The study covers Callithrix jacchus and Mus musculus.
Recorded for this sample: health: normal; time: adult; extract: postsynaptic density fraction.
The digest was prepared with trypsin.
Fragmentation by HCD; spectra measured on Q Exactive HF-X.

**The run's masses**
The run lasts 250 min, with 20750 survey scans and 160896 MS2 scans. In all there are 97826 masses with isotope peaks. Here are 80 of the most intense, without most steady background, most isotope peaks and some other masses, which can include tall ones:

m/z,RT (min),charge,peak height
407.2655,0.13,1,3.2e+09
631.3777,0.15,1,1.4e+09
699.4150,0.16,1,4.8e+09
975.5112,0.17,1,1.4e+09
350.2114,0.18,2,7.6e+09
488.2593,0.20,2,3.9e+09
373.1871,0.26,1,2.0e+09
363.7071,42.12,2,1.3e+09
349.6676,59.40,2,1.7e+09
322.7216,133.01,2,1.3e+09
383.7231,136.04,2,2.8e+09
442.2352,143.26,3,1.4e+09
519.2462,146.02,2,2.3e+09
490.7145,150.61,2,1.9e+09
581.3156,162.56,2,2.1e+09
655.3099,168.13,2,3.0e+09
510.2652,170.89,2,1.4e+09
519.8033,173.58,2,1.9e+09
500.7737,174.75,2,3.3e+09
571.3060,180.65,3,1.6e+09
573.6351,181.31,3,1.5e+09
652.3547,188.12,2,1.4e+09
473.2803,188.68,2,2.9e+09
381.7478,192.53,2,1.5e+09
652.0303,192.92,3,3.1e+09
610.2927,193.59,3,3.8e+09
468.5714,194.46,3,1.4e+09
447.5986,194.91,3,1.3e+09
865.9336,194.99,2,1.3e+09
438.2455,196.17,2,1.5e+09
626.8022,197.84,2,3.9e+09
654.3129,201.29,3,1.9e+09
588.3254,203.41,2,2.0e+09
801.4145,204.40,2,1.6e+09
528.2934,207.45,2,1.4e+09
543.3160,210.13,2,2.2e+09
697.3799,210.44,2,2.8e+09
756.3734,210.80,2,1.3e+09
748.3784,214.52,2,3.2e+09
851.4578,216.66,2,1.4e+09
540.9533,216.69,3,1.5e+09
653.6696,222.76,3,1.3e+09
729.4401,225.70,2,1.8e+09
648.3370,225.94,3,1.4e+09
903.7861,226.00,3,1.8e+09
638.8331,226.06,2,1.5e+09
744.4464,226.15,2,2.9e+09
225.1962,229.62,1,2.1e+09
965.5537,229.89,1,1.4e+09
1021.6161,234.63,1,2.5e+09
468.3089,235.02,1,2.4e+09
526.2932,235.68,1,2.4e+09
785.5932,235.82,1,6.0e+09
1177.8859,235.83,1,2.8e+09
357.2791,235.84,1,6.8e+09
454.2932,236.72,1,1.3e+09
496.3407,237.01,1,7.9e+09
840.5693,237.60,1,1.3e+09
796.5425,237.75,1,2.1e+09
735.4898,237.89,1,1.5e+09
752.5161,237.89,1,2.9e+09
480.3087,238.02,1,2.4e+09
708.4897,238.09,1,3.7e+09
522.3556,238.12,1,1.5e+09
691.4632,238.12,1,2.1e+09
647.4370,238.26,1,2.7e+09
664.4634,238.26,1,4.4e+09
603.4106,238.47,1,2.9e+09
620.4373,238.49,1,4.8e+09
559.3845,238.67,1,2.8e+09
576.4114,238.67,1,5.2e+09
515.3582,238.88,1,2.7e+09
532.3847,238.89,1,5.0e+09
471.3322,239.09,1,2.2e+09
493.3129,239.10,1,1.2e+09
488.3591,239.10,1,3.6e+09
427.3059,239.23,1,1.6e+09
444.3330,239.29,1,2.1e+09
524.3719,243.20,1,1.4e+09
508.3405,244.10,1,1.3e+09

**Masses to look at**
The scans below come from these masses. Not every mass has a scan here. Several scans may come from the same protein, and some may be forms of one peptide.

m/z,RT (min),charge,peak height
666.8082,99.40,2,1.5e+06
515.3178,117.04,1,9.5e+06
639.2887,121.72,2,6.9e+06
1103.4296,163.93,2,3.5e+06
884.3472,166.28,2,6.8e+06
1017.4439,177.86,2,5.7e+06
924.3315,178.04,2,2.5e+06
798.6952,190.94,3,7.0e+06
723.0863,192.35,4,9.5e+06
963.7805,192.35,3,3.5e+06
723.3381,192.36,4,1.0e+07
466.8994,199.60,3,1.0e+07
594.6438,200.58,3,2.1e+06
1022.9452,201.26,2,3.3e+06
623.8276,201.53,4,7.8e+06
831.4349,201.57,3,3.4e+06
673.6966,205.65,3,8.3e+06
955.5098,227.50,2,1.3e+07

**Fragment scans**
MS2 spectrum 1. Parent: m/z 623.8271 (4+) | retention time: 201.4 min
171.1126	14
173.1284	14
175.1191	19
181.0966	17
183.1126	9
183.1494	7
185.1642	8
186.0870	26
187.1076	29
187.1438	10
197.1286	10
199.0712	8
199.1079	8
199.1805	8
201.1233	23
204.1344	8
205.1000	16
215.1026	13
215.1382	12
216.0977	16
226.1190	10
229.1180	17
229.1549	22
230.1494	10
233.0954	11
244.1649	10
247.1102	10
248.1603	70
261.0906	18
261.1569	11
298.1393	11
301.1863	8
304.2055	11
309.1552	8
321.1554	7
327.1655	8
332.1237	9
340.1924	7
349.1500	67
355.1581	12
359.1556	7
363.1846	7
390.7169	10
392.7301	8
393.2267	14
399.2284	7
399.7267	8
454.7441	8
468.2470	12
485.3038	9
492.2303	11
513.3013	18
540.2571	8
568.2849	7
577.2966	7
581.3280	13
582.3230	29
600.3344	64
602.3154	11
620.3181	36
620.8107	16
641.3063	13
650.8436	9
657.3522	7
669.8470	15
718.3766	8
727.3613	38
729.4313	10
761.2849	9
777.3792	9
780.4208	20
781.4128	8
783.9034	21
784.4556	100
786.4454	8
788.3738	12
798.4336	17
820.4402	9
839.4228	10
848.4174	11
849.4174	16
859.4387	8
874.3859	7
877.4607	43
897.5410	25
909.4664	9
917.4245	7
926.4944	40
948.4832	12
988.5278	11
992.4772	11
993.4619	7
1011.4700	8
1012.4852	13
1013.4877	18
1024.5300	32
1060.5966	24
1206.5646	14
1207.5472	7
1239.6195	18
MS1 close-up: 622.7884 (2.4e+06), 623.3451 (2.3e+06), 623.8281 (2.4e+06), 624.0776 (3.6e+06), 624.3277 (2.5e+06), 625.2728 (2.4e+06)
Assigned peaks: y2 +TK = 248.1603, y3 +D = 363.1846, y4 +E = 492.2303, y5 +K = 620.3181, y7 +SL = 820.4402, y8 +G = 877.4607, y9 +F = 1024.5300, y11 +SQ = 1239.6195, y12 2+ +V = 669.8470, y13 2+ +D = 727.3613, y14 2+ +I = 783.9034, b5 = 513.3013, b6 +S = 600.3344, b8 +PT = 798.4336, b9 +Q = 926.4944, y2-H2O = 230.1494, y5-H2O = 602.3154, y10-NH3 2+ = 568.2849, y15-NH3 2+ = 839.4228, b4-NH3 2+ = 199.1079, b6-H2O = 582.3230, b7-H2O 2+ = 340.1924, b8-H2O = 780.4208, b8-NH3 = 781.4128, b8-H2O 2+ = 390.7169, b9-NH3 = 909.4664, b9-H2O 2+ = 454.7441, a5 = 485.3038, internal PTQ-H2O = 309.1552, internal PTQ = 327.1655, internal GDVS = 359.1556
Interpretation: KLGDVSPTQIDVSQFGSLKEDTK
Estimated confidence: 99%
Close rivals: n/a
Source protein: Microtubule associated protein 1B (MAP1B, F6RH40)
Probably co-isolated: NAYLPQELLGK [z=2] - b2 = 186.0870, y2 = 204.1344, b3 = 349.1500, y7 = 784.4556, y8 = 897.5410, y9 = 1060.5966

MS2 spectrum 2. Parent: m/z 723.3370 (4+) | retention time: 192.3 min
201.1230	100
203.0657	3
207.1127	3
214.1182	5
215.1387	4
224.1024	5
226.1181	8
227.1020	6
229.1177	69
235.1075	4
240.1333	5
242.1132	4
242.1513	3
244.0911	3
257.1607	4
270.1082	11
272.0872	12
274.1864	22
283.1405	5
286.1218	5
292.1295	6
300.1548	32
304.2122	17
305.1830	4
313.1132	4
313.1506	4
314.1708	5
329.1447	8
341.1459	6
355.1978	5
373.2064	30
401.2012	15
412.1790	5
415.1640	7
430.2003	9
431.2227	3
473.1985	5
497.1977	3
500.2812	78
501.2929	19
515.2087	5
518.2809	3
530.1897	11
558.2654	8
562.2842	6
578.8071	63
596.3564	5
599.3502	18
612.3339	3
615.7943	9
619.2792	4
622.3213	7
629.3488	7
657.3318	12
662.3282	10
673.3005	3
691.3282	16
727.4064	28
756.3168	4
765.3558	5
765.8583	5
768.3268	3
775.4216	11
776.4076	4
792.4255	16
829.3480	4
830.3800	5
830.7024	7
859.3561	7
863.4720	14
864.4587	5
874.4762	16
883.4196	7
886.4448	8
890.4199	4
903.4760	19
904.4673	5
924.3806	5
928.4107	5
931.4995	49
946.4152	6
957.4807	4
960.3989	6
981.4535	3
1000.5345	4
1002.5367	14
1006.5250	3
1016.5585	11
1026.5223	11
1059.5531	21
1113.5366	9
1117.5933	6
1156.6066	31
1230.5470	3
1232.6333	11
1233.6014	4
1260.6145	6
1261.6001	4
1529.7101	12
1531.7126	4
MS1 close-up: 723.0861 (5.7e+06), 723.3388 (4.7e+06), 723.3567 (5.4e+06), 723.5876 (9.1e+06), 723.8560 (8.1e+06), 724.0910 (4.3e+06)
Assigned peaks: y3 +PEK = 373.2064, y6 +YQK = 792.4255, y7 +A = 863.4720, y8 +Y = 1026.5223, y9 +S = 1113.5366, y10 +F = 1260.6145, y13 +PGD = 1529.7101, y13 2+ = 765.3558, y23 3+ = 830.3800, b2 +DL = 229.1177, b3 +A = 300.1548, b4 +T = 401.2012, y3-H2O = 355.1978, y4-H2O 2+ = 242.1513, y5-NH3 = 612.3339, a2 = 201.1230, internal PGD = 270.1082, internal PGM = 286.1218, internal PGME = 415.1640, internal PGMED = 530.1897, y13 2+ M+1 = 765.8583
Interpretation: DLATPGMEDSGGKTPGDFSYAYQKPEK picked at isotope +1
Estimated confidence: 90%
Close rivals: n/a
Source protein: Microtubule associated protein 1B (MAP1B, F6RH40)

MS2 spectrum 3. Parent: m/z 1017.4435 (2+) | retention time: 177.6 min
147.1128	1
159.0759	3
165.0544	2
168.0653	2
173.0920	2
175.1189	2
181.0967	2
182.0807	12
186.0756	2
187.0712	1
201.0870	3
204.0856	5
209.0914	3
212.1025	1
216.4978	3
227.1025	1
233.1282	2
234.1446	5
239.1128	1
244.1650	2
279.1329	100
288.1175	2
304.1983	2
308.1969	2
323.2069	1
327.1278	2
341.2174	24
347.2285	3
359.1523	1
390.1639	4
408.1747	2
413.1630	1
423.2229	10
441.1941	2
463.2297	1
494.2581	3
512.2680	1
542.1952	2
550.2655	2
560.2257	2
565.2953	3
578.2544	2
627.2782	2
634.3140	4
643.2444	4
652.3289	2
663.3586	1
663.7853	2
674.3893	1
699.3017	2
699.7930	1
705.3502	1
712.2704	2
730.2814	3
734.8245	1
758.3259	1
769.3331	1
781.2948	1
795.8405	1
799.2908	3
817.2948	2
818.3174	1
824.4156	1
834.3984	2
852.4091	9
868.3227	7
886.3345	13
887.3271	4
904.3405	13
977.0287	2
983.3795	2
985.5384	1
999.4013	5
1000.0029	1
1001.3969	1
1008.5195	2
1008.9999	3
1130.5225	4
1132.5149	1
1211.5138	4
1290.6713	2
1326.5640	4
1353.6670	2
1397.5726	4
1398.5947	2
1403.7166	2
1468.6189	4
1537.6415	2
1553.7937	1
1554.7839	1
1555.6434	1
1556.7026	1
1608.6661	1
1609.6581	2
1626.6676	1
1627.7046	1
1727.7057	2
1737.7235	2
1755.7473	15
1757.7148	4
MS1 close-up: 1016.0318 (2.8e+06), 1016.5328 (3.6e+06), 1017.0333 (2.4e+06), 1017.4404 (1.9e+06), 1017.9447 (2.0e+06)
Assigned peaks: y1 +Y = 182.0807, y2 +P = 279.1329, y3 +E = 408.1747, y11 = 1130.5225, b2 +TA = 173.0920, b5 +AC[Carboxymethyl]H = 542.1952, b6 +T = 643.2444, b7 +S = 730.2814, b9 +SS = 904.3405, b10 +P = 1001.3969, b12 +PI = 1211.5138, b13 +D = 1326.5640, b13 2+ = 663.7853, b14 +A = 1397.5726, b14 2+ = 699.3017, b15 +A = 1468.6189, b15 2+ = 734.8245, b16 +S = 1555.6434, b18 +AE = 1755.7473, y3-H2O = 390.1639, b7-H2O = 712.2704, b8-H2O = 799.2908, b9-H2O = 886.3345, b10-H2O = 983.3795, b16-H2O = 1537.6415, b16-H2O 2+ = 769.3331, b17-H2O = 1608.6661, b18-H2O = 1737.7235, internal AS = 159.0759, internal DA = 187.0712, internal AE = 201.0870, internal EP-H2O = 209.0914, internal EP = 227.1025, internal HT = 239.1128, internal SAE = 288.1175, internal PPI = 308.1969, internal SSSP = 359.1523, internal PPID = 423.2229, internal PPIDA = 494.2581, internal PPIDAA = 565.2953, b17-H2O M+1 = 1609.6581
Interpretation: TAAC[Carboxymethyl]HTSSSPPIDAASAEPY
Estimated confidence: 99%
Close rivals: n/a
Source protein: Microtubule associated protein 1B (MAP1B, F6RH40)

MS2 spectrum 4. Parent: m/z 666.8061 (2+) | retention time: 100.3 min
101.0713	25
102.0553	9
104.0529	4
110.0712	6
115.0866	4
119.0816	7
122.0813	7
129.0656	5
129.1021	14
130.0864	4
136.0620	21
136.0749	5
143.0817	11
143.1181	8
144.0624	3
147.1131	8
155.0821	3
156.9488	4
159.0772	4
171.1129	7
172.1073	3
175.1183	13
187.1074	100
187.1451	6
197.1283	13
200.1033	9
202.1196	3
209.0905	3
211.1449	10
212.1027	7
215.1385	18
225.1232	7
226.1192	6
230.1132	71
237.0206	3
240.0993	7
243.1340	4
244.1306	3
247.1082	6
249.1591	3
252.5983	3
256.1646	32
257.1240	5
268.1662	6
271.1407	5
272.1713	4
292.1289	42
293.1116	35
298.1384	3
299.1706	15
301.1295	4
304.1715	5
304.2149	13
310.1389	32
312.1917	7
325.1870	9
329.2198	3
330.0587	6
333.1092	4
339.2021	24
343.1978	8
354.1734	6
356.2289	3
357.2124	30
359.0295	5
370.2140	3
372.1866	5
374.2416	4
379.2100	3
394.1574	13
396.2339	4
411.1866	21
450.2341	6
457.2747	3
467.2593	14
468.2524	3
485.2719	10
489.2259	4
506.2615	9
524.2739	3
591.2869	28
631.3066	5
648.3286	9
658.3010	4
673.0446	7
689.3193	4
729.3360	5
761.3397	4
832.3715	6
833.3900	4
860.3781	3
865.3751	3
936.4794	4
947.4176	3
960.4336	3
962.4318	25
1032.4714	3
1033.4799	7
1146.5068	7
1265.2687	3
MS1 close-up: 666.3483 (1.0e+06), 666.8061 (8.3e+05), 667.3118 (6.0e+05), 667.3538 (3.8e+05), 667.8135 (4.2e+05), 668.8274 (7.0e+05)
Assigned peaks: y2 +PA = 187.1074, b3 +KID = 357.2124, b6 +DGE = 658.3010, b7 +A = 729.3360, b8 +M = 860.3781, b9 +S = 947.4176, b11 +AQ = 1146.5068, y3-NH3 = 298.1384, b3-H2O = 339.2021, a3 = 329.2198, imm Q = 101.0713, imm E = 102.0553, imm M = 104.0529
Interpretation: KIDDGEAMSAQPA
Estimated confidence: 98%
Close rivals: n/a
Source protein: Microtubule associated protein 1B (MAP1B, F6RH40)

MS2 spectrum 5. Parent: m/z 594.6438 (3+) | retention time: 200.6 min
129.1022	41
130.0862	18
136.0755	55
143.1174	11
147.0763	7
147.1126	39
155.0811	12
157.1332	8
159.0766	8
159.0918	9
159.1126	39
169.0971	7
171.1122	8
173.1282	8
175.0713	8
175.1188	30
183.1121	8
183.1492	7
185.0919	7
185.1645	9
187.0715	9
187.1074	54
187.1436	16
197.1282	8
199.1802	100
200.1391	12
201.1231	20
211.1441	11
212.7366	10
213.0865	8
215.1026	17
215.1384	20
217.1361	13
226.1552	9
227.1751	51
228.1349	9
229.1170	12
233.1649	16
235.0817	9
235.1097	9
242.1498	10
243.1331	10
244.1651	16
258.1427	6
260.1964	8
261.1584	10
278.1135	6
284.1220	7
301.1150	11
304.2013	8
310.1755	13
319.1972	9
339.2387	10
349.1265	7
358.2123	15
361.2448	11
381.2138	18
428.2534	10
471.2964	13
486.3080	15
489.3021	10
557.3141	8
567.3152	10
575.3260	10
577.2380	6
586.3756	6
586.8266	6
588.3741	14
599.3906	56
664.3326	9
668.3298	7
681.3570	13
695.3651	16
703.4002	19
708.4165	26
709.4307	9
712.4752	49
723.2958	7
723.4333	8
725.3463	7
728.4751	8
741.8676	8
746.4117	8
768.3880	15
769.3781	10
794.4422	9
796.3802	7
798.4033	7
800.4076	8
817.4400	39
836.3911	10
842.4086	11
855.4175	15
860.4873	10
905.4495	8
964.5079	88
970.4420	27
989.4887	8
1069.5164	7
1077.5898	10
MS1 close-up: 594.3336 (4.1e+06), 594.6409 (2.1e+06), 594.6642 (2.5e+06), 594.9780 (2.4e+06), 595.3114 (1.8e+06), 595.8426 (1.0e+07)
Assigned peaks: y1 +R = 175.1188, y5 = 586.3756, y6 +H = 723.4333, y7 +H = 860.4873, y11 2+ = 668.3298, y12 2+ +F = 741.8676, y13 2+ +L = 798.4033, b2 +SV = 187.1074, b2-H2O = 169.0971, a2 = 159.1126
Interpretation: SVLFDTMQHHLALNR
Estimated confidence: 65%
Close rivals: another sequence or form (35%)
Source protein: Microtubule associated protein 1B (MAP1B, F6RH40), if the peptide is right

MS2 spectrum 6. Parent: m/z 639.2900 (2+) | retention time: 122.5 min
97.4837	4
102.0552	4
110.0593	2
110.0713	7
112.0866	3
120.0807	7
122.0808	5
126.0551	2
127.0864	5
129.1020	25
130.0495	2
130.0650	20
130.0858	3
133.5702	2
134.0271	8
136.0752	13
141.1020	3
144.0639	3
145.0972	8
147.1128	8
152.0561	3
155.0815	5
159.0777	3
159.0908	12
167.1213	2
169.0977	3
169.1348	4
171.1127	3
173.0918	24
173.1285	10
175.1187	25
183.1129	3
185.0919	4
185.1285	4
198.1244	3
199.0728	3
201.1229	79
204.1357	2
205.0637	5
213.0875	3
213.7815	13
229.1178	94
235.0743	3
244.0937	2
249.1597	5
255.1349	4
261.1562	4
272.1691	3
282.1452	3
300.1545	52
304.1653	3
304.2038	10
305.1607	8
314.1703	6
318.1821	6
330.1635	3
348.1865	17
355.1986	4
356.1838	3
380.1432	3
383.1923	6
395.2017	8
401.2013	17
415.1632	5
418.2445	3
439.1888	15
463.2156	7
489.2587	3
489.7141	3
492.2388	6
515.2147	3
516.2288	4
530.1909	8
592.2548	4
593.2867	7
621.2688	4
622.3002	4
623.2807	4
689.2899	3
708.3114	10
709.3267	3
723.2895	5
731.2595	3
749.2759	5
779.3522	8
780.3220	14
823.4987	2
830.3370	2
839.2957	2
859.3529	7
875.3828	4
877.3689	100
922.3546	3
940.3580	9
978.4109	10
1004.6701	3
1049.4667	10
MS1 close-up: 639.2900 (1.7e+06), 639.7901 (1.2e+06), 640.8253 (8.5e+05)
Assigned peaks: y1 +K = 147.1128, y2 +G = 204.1357, y3 +G = 261.1562, y4 +S = 348.1865, y5 +D = 463.2156, y6 +E = 592.2548, y7 +M = 723.2895, y8 +G = 780.3220, y9 +P = 877.3689, y9 2+ = 439.1888, y10 +T = 978.4109, y10 2+ = 489.7141, y11 +A = 1049.4667, b2 +DL = 229.1178, b3 +A = 300.1545, b4 +T = 401.2013, y1-H2O = 129.1020, y1-NH3 = 130.0858, y9-H2O = 859.3529, y11-H2O 2+ = 516.2288, b3-H2O = 282.1452, b4-H2O = 383.1923, a2 = 201.1229, internal PG-CO = 127.0864, internal AT-CO = 145.0972, internal PG = 155.0815, internal AT = 173.0918, internal LA = 185.1285, internal PGME = 415.1632, internal PGMED = 530.1909, imm E = 102.0552
Interpretation: DLATPGMEDSGGK
Estimated confidence: 99%
Close rivals: n/a
Source protein: Microtubule associated protein 1B (MAP1B, F6RH40)

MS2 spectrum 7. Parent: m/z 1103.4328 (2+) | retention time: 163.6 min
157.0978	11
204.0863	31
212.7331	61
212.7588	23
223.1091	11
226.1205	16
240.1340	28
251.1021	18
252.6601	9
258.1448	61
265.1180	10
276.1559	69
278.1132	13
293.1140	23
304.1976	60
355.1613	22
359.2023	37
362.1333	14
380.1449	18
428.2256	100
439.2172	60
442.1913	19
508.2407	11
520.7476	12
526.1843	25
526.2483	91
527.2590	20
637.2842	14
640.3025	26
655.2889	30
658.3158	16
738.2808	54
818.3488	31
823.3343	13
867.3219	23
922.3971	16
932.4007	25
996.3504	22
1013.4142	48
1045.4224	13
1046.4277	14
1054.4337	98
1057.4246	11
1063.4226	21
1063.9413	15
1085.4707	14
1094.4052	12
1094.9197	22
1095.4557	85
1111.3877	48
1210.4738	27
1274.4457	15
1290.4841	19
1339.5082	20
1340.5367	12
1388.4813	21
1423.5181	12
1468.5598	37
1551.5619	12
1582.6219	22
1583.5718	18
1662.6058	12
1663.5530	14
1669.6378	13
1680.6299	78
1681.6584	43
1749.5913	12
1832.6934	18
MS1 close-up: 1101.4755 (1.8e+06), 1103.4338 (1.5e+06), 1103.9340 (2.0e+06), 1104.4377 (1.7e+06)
Assigned peaks: y2 +EK = 276.1559, y3 +Y = 439.2172, y4 +S = 526.2483, y5 +E = 655.2889, y6 +Y = 818.3488, y7 +N = 932.4007, y8 +Y = 1095.4557, y9 +D = 1210.4738, y10 +E = 1339.5082, y11 +E = 1468.5598, y12 +D = 1583.5718, b3 +TTR = 359.2023, b6 +S[Phospho]PD = 738.2808, b7 +E = 867.3219, b8 +E = 996.3504, b9 +D = 1111.3877, b10 +Y = 1274.4457, b11 +N = 1388.4813, b12 +Y = 1551.5619, b13 +E = 1680.6299, y2-H2O = 258.1448, y4-H2O = 508.2407, y5-H2O = 637.2842, b4-H3PO4 = 428.2256, b6-H3PO4 = 640.3025, b9-H3PO4 = 1013.4142, b13-H3PO4 = 1582.6219, b13-H2O = 1662.6058, b13-NH3 = 1663.5530, b14-H3PO4 = 1669.6378, b14-H2O = 1749.5913, b15-H3PO4 = 1832.6934, prec-H3PO4 2+ = 1054.4337, prec-H2O 2+ = 1094.4052, prec-NH3 2+ = 1094.9197, internal SY = 251.1021, internal YE-CO = 265.1180, internal YN = 278.1132, internal YE = 293.1140, internal YES-H2O = 362.1333, internal YES = 380.1449
Interpretation: TTRS[Phospho]PDEEDYNYESYEK
Estimated confidence: 99%
Close rivals: n/a
Source protein: Microtubule associated protein 1B (MAP1B, F6RH40)

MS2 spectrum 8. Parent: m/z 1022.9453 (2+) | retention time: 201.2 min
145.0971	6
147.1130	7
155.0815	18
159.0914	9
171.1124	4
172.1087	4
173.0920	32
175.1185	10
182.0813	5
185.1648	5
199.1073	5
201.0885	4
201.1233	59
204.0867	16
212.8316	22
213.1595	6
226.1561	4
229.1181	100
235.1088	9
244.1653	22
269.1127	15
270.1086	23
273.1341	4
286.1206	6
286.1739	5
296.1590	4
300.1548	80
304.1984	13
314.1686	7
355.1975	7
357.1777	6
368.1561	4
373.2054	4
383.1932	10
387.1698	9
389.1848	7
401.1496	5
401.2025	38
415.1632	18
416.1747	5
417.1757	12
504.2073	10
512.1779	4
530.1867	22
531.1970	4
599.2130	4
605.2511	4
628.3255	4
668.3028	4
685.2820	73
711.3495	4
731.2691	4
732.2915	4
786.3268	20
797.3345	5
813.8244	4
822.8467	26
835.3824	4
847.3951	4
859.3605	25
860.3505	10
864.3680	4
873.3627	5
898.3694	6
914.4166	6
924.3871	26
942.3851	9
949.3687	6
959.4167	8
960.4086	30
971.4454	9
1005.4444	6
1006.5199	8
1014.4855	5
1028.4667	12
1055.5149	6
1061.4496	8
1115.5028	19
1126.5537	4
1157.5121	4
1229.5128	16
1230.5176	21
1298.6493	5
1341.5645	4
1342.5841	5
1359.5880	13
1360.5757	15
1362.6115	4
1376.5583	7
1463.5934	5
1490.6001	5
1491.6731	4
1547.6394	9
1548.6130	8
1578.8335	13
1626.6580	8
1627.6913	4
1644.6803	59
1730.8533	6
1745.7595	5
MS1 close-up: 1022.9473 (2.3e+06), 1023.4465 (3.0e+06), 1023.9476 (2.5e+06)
Relative to scan 6, the neutral mass is about 767.31 Da heavier. Shared peaks include that scan's b2, b3 and b4. Moved by the same mass: that scan's y1 to 914.4166 (y8 here), y2 to 971.4454 (y9 here), y3 to 1028.4667 (y10 here), y4 to 1115.5028 (y11 here), y5 to 1230.5176 (y12 here).
Assigned peaks: y1 +Y = 182.0813, y2 +S = 269.1127, y3 +F = 416.1747, y6 +PGD = 685.2820, y7 +T = 786.3268, y8 +K = 914.4166, y9 +G = 971.4454, y10 +G = 1028.4667, y11 +S = 1115.5028, y12 +D = 1230.5176, y13 +E = 1359.5880, y14 +M = 1490.6001, y15 +G = 1547.6394, y16 +P = 1644.6803, y16 2+ = 822.8467, y17 +T = 1745.7595, y17 2+ = 873.3627, b2 +DL = 229.1181, b3 +A = 300.1548, b4 +T = 401.2025, y13-H2O = 1341.5645, y16-H2O = 1626.6580, y17-H2O 2+ = 864.3680, b4-H2O = 383.1932, b7-H2O = 668.3028, b8-H2O = 797.3345, b14-H2O = 1342.5841, a2 = 201.1233, a4 = 373.2054, internal AT-CO = 145.0971, internal PG = 155.0815, internal TP-CO = 171.1124, internal AT = 173.0920, internal TP = 199.1073, internal FS = 235.1088, internal PGD = 270.1086, internal PGM = 286.1206, internal LAT = 286.1739, internal TPGM = 387.1698, internal PGME = 415.1632, internal PGDF = 417.1757, internal PGDFS = 504.2073, internal PGMED = 530.1867
Interpretation: DLATPGMEDSGGKTPGDFSY
Estimated confidence: 99%
Close rivals: n/a
Source protein: Microtubule associated protein 1B (MAP1B, F6RH40)

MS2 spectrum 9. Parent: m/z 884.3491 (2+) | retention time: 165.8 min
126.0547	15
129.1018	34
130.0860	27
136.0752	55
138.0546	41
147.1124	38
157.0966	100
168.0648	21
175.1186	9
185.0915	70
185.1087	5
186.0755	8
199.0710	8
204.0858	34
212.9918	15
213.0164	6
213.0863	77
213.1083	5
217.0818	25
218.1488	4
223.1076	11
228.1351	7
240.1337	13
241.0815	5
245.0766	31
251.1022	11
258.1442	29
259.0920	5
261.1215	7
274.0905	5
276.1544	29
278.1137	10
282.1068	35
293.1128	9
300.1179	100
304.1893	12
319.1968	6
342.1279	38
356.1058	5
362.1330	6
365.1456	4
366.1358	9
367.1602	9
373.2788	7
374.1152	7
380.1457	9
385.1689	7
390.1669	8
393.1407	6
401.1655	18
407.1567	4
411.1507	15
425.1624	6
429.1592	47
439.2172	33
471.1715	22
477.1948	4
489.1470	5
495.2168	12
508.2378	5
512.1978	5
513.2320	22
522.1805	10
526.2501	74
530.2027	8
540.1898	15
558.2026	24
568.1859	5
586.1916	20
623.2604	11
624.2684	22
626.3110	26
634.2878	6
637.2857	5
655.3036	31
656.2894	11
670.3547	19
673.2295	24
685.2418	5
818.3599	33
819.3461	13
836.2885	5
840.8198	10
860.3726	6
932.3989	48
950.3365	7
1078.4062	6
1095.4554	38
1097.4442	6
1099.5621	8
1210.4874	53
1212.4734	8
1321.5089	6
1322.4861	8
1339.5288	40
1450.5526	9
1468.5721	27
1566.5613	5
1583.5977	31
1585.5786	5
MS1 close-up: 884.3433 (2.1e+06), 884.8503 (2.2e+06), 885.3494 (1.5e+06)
Relative to scan 7, the neutral mass is about 438.17 Da lighter. Recurring here: that scan's y4, y6, y7, y8, y9, y10, y11 and y12. Moved by the same mass: scan 7's b6 to 300.1179 (b3 here), b7 to 429.1592 (b4 here), b9 to 673.2295 (b6 here), b10 to 836.2885 (b7 here).
Assigned peaks: y1 +K = 147.1124, y2 +E = 276.1544, y3 +Y = 439.2172, y4 +S = 526.2501, y6 +YE = 818.3599, y7 +N = 932.3989, y8 +Y = 1095.4554, y9 +D = 1210.4874, y10 +E = 1339.5288, y11 +E = 1468.5721, y12 +D = 1583.5977, b2 +SP = 185.0915, b3 +D = 300.1179, b4 +E = 429.1592, b5 +E = 558.2026, b6 +D = 673.2295, b7 +Y = 836.2885, b8 +N = 950.3365, y1-H2O = 129.1018, y1-NH3 = 130.0860, y2-H2O = 258.1442, y4-H2O = 508.2378, y5-H2O = 637.2857, y10-H2O = 1321.5089, y11-H2O = 1450.5526, y12-NH3 = 1566.5613, b3-H2O = 282.1068, b4-H2O = 411.1507, b5-H2O = 540.1898, a2 = 157.0966, a4 = 401.1655, internal ES-H2O = 199.0710, internal PD = 213.0863, internal ES = 217.0818, internal SY-CO = 223.1076, internal EE-H2O = 241.0815, internal DE = 245.0766, internal SY = 251.1022, internal EE = 259.0920, internal YN = 278.1137, internal YE = 293.1128, internal PDE = 342.1279, internal DEE-H2O = 356.1058, internal YES-H2O = 362.1330, internal DEE = 374.1152, internal YES = 380.1457, internal DYN = 393.1407, internal NYE = 407.1567, internal PDEE = 471.1715, internal DEED = 489.1470, internal EDYN = 522.1805, imm Y = 136.0752
Interpretation: SPDEEDYNYESYEK
Estimated confidence: 99%
Close rivals: n/a
Source protein: Microtubule associated protein 1B (MAP1B, F6RH40)

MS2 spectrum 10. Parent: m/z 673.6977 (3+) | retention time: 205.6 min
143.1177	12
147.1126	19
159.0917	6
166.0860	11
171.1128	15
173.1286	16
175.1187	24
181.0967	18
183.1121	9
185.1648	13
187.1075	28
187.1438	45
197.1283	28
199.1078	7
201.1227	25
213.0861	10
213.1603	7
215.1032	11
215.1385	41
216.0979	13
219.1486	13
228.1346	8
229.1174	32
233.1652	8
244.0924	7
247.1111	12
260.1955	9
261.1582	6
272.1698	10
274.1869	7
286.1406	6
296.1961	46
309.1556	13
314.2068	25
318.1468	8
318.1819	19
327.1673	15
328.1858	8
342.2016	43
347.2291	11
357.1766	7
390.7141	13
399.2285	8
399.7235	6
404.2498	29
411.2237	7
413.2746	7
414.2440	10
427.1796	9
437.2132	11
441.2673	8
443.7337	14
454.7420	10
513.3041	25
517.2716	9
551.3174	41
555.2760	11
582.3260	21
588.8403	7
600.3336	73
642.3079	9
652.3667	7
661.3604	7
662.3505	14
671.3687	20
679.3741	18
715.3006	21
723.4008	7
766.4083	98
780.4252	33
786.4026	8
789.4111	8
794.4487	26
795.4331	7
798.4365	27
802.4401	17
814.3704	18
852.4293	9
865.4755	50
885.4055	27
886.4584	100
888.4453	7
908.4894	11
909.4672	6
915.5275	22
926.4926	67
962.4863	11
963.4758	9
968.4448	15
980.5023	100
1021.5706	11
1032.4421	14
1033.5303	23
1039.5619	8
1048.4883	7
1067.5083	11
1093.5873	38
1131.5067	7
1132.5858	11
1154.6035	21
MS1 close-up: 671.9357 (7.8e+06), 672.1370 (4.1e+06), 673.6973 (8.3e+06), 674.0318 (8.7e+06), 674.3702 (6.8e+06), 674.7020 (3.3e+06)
Compared with scan 1, this peptide measures about 473.21 Da lighter. The peaks in common include scan 1's b5, b6, b8 and b9. Moved by the same mass: scan 1's y5 to 147.1126 (y1 here), y7 to 347.2291 (y3 here), y8 to 404.2498 (y4 here), y9 to 551.3174 (y5 here), y11 to 766.4083 (y7 here).
Assigned peaks: y1 +K = 147.1126, y2 +L = 260.1955, y3 +S = 347.2291, y4 +G = 404.2498, y5 +F = 551.3174, y6 +Q = 679.3741, y7 +S = 766.4083, y8 +V = 865.4755, y9 +D = 980.5023, y10 +I = 1093.5873, b5 = 513.3041, b6 +S = 600.3336, b8 +PT = 798.4365, b8 2+ = 399.7235, b9 +Q = 926.4926, b11 +ID = 1154.6035, y6-H2O = 661.3604, y6-NH3 = 662.3505, y9-H2O = 962.4863, y9-NH3 = 963.4758, y16-NH3 2+ = 852.4293, b4-NH3 2+ = 199.1078, b6-H2O = 582.3260, b8-H2O = 780.4252, b8-H2O 2+ = 390.7141, b9-H2O = 908.4894, b9-NH3 = 909.4672, b9-H2O 2+ = 454.7420, b10-H2O = 1021.5706, internal LG-CO = 143.1177, internal LG = 171.1128, internal SL-CO = 173.1286, internal SL-H2O = 183.1121, internal VS = 187.1075, internal SL = 201.1227, internal DV = 215.1032, internal SQ = 216.0979, internal ID = 229.1174, internal LGD = 286.1406, internal PTQ-H2O = 309.1556, internal PTQ = 327.1673, internal IDV = 328.1858, internal QID = 357.1766, internal PTQID = 555.2760
Interpretation: KLGDVSPTQIDVSQFGSLK
Estimated confidence: 99%
Close rivals: n/a
Source protein: Microtubule associated protein 1B (MAP1B, F6RH40)
Probably co-isolated: TLVM[Oxidation]AVYDFDR [z=2] - y1 = 175.1187, b2 = 215.1385, b3 = 314.2068, y3 = 437.2132, y5 = 715.3006, y6 = 814.3704, y7 = 885.4055, y8 = 1032.4421, y9 = 1131.5067

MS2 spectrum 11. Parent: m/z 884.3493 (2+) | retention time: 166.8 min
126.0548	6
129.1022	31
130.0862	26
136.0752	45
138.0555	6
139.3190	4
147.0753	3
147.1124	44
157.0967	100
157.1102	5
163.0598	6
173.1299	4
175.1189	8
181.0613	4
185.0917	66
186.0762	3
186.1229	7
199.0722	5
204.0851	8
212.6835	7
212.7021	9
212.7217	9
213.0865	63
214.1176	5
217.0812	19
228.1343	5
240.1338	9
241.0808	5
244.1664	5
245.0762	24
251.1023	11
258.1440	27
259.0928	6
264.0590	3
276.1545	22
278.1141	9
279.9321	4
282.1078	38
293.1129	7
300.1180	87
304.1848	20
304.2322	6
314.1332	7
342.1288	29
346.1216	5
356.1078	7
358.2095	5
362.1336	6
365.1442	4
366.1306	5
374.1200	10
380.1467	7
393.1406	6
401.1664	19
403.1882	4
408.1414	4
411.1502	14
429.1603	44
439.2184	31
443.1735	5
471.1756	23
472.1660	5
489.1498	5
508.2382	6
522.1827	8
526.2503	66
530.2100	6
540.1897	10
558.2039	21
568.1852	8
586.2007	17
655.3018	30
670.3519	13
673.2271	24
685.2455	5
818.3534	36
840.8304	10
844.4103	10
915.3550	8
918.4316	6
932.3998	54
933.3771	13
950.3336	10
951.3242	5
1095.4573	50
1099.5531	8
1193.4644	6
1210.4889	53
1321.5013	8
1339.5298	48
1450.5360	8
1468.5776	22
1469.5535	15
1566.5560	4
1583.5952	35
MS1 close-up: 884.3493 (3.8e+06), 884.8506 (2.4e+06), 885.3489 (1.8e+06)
Same precursor as scan 9. The peaks in common include scan 9's y4, y6, y7, y8, y9, y10, y11 and y12.
Assigned peaks: y1 +K = 147.1124, y2 +E = 276.1545, y3 +Y = 439.2184, y4 +S = 526.2503, y6 +YE = 818.3534, y7 +N = 932.3998, y8 +Y = 1095.4573, y9 +D = 1210.4889, y10 +E = 1339.5298, y11 +E = 1468.5776, y12 +D = 1583.5952, y13 2+ +P = 840.8304, b2 +SP = 185.0917, b3 +D = 300.1180, b4 +E = 429.1603, b5 +E = 558.2039, b6 +D = 673.2271, b8 +YN = 950.3336, y1-H2O = 129.1022, y1-NH3 = 130.0862, y2-H2O = 258.1440, y4-H2O = 508.2382, y9-NH3 = 1193.4644, b3-H2O = 282.1078, b4-H2O = 411.1502, b5-H2O = 540.1897, a2 = 157.0967, a4 = 401.1664, a5 = 530.2100, internal ES-H2O = 199.0722, internal PD = 213.0865, internal ES = 217.0812, internal EE-H2O = 241.0808, internal DE = 245.0762, internal SY = 251.1023, internal EE = 259.0928, internal YN = 278.1141, internal YE = 293.1129, internal PDE = 342.1288, internal DEE-H2O = 356.1078, internal YES-H2O = 362.1336, internal DEE = 374.1200, internal YES = 380.1467, internal DYN = 393.1406, internal EDY = 408.1414, internal EDYN = 522.1827, internal PDEED = 586.2007, imm Y = 136.0752
Interpretation: SPDEEDYNYESYEK
Estimated confidence: 99%
Close rivals: n/a
Source protein: Microtubule associated protein 1B (MAP1B, F6RH40)

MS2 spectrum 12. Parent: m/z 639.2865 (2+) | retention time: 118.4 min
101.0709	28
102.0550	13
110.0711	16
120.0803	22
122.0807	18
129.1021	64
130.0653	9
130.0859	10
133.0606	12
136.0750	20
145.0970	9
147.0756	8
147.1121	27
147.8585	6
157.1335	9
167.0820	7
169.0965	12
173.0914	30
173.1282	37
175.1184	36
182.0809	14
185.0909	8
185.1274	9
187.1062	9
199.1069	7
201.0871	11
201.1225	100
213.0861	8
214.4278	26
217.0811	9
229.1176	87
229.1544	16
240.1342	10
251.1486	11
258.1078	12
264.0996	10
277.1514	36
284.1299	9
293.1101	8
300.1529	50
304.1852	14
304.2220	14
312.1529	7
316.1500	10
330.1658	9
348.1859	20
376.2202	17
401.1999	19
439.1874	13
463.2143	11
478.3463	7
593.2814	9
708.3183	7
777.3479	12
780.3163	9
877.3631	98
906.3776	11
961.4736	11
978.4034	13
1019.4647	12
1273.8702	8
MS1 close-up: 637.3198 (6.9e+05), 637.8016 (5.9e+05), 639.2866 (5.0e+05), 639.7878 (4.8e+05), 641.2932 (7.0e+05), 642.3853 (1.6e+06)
The same precursor as scan 6, but 4 min earlier. Shared peaks include scan 6's b4, y1, y4, y5, y8, y9, y9 2+ and y10.
Assigned peaks: y1 +K = 147.1121, y4 +SGG = 348.1859, y5 +D = 463.2143, y8 +GME = 780.3163, y9 +P = 877.3631, y9 2+ = 439.1874, y10 +T = 978.4034, b2 +DL = 229.1176, b3 +A = 300.1529, b4 +T = 401.1999, y1-H2O = 129.1021, y1-NH3 = 130.0859, y2-NH3 = 187.1062, a2 = 201.1225, imm E = 102.0550
Interpretation: DLATPGMEDSGGK
Estimated confidence: 99%
Close rivals: n/a
Source protein: Microtubule associated protein 1B (MAP1B, F6RH40)

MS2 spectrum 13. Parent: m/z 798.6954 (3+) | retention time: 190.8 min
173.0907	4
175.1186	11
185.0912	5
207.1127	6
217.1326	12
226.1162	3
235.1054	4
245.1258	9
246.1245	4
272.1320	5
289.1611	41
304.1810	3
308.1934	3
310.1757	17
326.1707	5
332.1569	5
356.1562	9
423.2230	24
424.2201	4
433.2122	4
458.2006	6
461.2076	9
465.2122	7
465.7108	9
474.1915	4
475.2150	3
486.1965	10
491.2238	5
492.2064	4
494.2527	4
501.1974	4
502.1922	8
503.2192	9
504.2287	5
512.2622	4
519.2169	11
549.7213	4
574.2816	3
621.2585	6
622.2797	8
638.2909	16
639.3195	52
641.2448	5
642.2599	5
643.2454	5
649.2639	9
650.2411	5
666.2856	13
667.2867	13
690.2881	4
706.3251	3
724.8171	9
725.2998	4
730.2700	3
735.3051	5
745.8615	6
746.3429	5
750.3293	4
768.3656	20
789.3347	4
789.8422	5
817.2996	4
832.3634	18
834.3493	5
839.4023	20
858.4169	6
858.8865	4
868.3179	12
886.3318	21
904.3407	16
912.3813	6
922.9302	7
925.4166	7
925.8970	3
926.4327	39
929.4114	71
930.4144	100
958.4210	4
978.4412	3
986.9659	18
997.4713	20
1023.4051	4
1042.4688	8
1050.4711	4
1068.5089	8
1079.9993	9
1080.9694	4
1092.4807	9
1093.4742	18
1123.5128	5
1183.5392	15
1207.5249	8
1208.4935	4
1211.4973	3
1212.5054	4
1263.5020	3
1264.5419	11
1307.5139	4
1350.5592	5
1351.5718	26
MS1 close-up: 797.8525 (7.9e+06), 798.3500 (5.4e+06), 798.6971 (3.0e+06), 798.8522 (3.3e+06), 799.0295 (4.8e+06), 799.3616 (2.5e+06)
Against scan 3, the neutral mass is about 360.19 Da heavier. The peaks in common include scan 3's b2, b6, b7 and b9. Shifted by that mass: scan 3's y2 to 639.3195 (y5 here), y3 to 768.3656 (y6 here).
Assigned peaks: y1 +R = 175.1186, y5 = 639.3195, y6 +E = 768.3656, y7 +A = 839.4023, y8 +S = 926.4327, y9 +A = 997.4713, y10 +A = 1068.5089, y11 +D = 1183.5392, y14 2+ +PPI = 745.8615, b2 +TA = 173.0907, b6 = 643.2454, b7 +S = 730.2700, b8 +S = 817.2996, b9 +S = 904.3407, b10 2+ +P = 501.1974, b11 2+ +P = 549.7213, y19-NH3 2+ = 986.9659, b3-H2O = 226.1162, b9-H2O = 886.3318, b10-H2O 2+ = 492.2064, b14-H2O 2+ = 690.2881, internal PPI = 308.1934, internal PID = 326.1707, internal PPID = 423.2230, internal PYGF = 465.2122
Interpretation: TAAC[Carboxymethyl]HTSSSPPIDAASAEPYGFR
Estimated confidence: 99%
Close rivals: n/a
Source protein: Microtubule associated protein 1B (MAP1B, F6RH40)

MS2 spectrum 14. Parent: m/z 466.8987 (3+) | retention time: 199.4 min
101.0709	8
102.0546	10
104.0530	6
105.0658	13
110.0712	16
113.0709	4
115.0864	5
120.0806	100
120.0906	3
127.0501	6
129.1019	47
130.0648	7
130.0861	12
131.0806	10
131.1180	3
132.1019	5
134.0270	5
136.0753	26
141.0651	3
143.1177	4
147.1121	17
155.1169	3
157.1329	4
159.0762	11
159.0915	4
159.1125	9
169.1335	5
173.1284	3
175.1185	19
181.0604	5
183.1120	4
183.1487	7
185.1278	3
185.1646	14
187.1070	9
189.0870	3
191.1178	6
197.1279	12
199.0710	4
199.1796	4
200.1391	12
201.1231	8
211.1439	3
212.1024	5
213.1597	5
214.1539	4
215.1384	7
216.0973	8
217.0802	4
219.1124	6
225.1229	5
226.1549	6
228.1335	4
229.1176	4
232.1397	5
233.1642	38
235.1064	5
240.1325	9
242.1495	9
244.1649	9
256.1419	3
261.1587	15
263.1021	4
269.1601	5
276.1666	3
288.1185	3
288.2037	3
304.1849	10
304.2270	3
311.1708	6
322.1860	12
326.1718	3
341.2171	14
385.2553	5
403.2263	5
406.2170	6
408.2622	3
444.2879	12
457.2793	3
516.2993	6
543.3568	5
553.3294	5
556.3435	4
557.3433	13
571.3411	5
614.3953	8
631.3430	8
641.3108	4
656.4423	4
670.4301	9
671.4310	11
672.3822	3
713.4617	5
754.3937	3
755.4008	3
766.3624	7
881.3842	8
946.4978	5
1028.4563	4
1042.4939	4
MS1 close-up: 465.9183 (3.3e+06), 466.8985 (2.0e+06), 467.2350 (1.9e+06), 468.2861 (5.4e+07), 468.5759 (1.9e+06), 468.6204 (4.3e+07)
Assigned peaks: y1 +L = 132.1019, y2 +H = 269.1601, y3 +H = 406.2170, y6 +TMQ = 766.3624, y7 +D = 881.3842, y8 +F = 1028.4563, b2 +AS = 159.0762, b2-H2O = 141.0651, b3-H2O = 240.1325, a2 = 131.0806, imm Q = 101.0709, imm M = 104.0530, imm H = 110.0712, imm F = 120.0806
Interpretation: ASVLFDTMQHHL
Estimated confidence: 85%
Close rivals: another sequence or form (15%)
Source protein: Microtubule associated protein 1B (MAP1B, F6RH40)

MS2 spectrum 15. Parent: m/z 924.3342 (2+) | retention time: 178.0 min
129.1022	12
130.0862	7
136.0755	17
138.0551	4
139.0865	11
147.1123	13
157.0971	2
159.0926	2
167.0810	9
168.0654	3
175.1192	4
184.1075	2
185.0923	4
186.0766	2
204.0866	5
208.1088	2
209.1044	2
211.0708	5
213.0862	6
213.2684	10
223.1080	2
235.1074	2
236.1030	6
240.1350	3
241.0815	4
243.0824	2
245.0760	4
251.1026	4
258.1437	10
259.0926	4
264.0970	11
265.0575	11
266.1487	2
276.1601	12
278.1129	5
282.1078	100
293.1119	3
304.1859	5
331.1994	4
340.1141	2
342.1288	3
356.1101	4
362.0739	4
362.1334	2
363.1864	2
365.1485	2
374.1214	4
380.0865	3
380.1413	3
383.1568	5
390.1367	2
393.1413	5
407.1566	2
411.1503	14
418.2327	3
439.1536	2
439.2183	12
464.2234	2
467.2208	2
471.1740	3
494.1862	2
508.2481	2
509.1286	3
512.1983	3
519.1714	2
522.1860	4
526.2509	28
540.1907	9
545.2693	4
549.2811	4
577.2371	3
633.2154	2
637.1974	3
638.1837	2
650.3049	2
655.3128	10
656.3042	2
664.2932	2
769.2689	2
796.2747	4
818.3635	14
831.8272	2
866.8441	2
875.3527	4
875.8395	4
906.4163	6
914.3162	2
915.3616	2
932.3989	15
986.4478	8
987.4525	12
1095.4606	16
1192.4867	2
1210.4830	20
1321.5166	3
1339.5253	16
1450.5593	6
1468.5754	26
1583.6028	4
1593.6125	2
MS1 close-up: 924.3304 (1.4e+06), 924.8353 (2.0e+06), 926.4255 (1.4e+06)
Against scan 11, the neutral mass is about 79.97 Da heavier. Recurring here: that scan's y4, y6, y7, y8, y9, y10, y11 and y12. Shifted by that mass: that scan's b2 to 265.0575, b3 to 380.0865, b4 to 509.1286.
Assigned peaks: y1 +K = 147.1123, y2 +E = 276.1601, y3 +Y = 439.2183, y4 +S = 526.2509, y6 +YE = 818.3635, y7 +N = 932.3989, y8 +Y = 1095.4606, y9 +D = 1210.4830, y10 +E = 1339.5253, y11 +E = 1468.5754, y12 +D = 1583.6028, b2 +S[Phospho]P = 265.0575, b3 +D = 380.0865, b4 +E = 509.1286, y1-H2O = 129.1022, y1-NH3 = 130.0862, y2-H2O = 258.1437, y4-H2O = 508.2481, y7-NH3 = 915.3616, y9-H2O = 1192.4867, y10-H2O = 1321.5166, y11-H2O = 1450.5593, y13-H2O 2+ = 831.8272, b2-H3PO4 = 167.0810, b3-H3PO4 = 282.1078, b3-H2O = 362.0739, b4-H3PO4 = 411.1503, b5-H3PO4 = 540.1907, prec-H3PO4 2+ = 875.3527, internal PD-CO = 185.0923, internal PD = 213.0862, internal SY-CO = 223.1080, internal EE-H2O = 241.0815, internal DE = 245.0760, internal SY = 251.1026, internal EE = 259.0926, internal YN = 278.1129, internal YE = 293.1119, internal PDE = 342.1288, internal DEE-H2O = 356.1101, internal DEE = 374.1214, internal DYN = 393.1413, internal NYE = 407.1566, internal PDEE = 471.1740, internal NYES = 494.1862, internal EDYN = 522.1860, imm Y = 136.0755
Interpretation: S[Phospho]PDEEDYNYESYEK
Estimated confidence: 90%
Close rivals: n/a
Source protein: Microtubule associated protein 1B (MAP1B, F6RH40)

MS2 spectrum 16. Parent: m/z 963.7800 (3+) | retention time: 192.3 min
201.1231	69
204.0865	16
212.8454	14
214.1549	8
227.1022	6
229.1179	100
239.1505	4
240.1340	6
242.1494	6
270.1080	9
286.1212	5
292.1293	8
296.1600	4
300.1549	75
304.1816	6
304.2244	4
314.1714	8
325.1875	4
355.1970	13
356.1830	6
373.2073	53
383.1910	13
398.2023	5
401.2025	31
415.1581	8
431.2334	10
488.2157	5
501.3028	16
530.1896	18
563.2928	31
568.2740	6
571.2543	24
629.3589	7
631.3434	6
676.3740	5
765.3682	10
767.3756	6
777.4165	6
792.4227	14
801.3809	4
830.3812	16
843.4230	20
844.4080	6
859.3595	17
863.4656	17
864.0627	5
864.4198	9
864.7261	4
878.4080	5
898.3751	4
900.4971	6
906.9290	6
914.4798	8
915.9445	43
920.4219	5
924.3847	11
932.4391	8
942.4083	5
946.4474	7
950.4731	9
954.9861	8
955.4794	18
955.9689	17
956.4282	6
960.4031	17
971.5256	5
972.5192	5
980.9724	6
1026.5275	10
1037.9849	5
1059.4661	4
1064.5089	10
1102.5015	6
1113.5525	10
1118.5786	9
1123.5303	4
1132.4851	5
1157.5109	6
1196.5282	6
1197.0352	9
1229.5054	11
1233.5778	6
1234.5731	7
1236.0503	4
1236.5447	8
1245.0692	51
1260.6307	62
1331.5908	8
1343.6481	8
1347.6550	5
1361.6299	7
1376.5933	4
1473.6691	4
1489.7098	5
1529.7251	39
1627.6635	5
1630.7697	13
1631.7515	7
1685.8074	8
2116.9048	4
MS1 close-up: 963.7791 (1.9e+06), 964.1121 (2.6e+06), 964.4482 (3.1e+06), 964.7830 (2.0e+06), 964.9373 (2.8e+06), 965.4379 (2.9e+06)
Against scan 8, the neutral mass is about 844.44 Da heavier. The peaks in common include that scan's b2, b3 and b4. Shifted by that mass: that scan's y1 to 1026.5275 (y8 here), y2 to 1113.5525 (y9 here), y3 to 1260.6307 (y10 here), y6 to 1529.7251 (y13 here), y7 to 1630.7697 (y14 here).
Assigned peaks: y3 +PEK = 373.2073, y4 +K = 501.3028, y5 +Q = 629.3589, y6 +Y = 792.4227, y7 +A = 863.4656, y8 +Y = 1026.5275, y9 +S = 1113.5525, y10 +F = 1260.6307, y13 +PGD = 1529.7251, y13 2+ = 765.3682, y14 +T = 1630.7697, y19 2+ = 1037.9849, y20 2+ +E = 1102.5015, y22 2+ +GM = 1196.5282, y23 2+ +P = 1245.0692, y24 3+ +T = 864.0627, b2 +DL = 229.1179, b3 +A = 300.1549, b4 +T = 401.2025, y3-H2O = 355.1970, y3-NH3 = 356.1830, y4-H2O 2+ = 242.1494, y23-H2O 2+ = 1236.0503, y23-NH3 2+ = 1236.5447, b4-H2O = 383.1910, a2 = 201.1231, internal PE = 227.1022, internal PGD = 270.1080, internal PGM = 286.1212, internal YQ = 292.1293, internal PGMED = 530.1896, y22 2+ M+1 = 1197.0352
Interpretation: DLATPGMEDSGGKTPGDFSYAYQKPEK
Estimated confidence: 99%
Close rivals: n/a
Source protein: Microtubule associated protein 1B (MAP1B, F6RH40)

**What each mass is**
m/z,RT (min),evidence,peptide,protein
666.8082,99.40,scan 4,KIDDGEAMSAQPA,MAP1B
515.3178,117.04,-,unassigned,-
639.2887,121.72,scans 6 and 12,DLATPGMEDSGGK,MAP1B
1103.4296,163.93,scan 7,TTRS[Phospho]PDEEDYNYESYEK,MAP1B
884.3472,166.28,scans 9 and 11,SPDEEDYNYESYEK,MAP1B
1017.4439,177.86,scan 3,TAAC[Carboxymethyl]HTSSSPPIDAASAEPY,MAP1B
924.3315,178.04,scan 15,S[Phospho]PDEEDYNYESYEK,MAP1B
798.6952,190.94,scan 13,TAAC[Carboxymethyl]HTSSSPPIDAASAEPYGFR,MAP1B
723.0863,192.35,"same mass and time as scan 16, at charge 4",DLATPGMEDSGGKTPGDFSYAYQKPEK,MAP1B
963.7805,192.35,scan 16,DLATPGMEDSGGKTPGDFSYAYQKPEK,MAP1B
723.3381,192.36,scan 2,DLATPGMEDSGGKTPGDFSYAYQKPEK picked at isotope +1,MAP1B
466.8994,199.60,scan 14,ASVLFDTMQHHL,MAP1B
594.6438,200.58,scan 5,SVLFDTMQHHLALNR (uncertain),"MAP1B, if the peptide is right"
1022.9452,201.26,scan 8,DLATPGMEDSGGKTPGDFSY,MAP1B
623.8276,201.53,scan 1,KLGDVSPTQIDVSQFGSLKEDTK,MAP1B
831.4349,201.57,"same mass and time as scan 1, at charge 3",KLGDVSPTQIDVSQFGSLKEDTK,MAP1B
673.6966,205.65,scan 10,KLGDVSPTQIDVSQFGSLK,MAP1B
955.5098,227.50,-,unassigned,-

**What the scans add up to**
- Scans 1, 2, 3, 4, 6, 7, 8, 9, 10, 11, 12, 13, 14, 15 and 16: 11 peptides of Microtubule associated protein 1B (MAP1B, F6RH40). These scans cover residues 1349-1361, 1368-1390, 1683-1717 and 1722-1765 of its 2339 residues. Scan 5 may belong here too.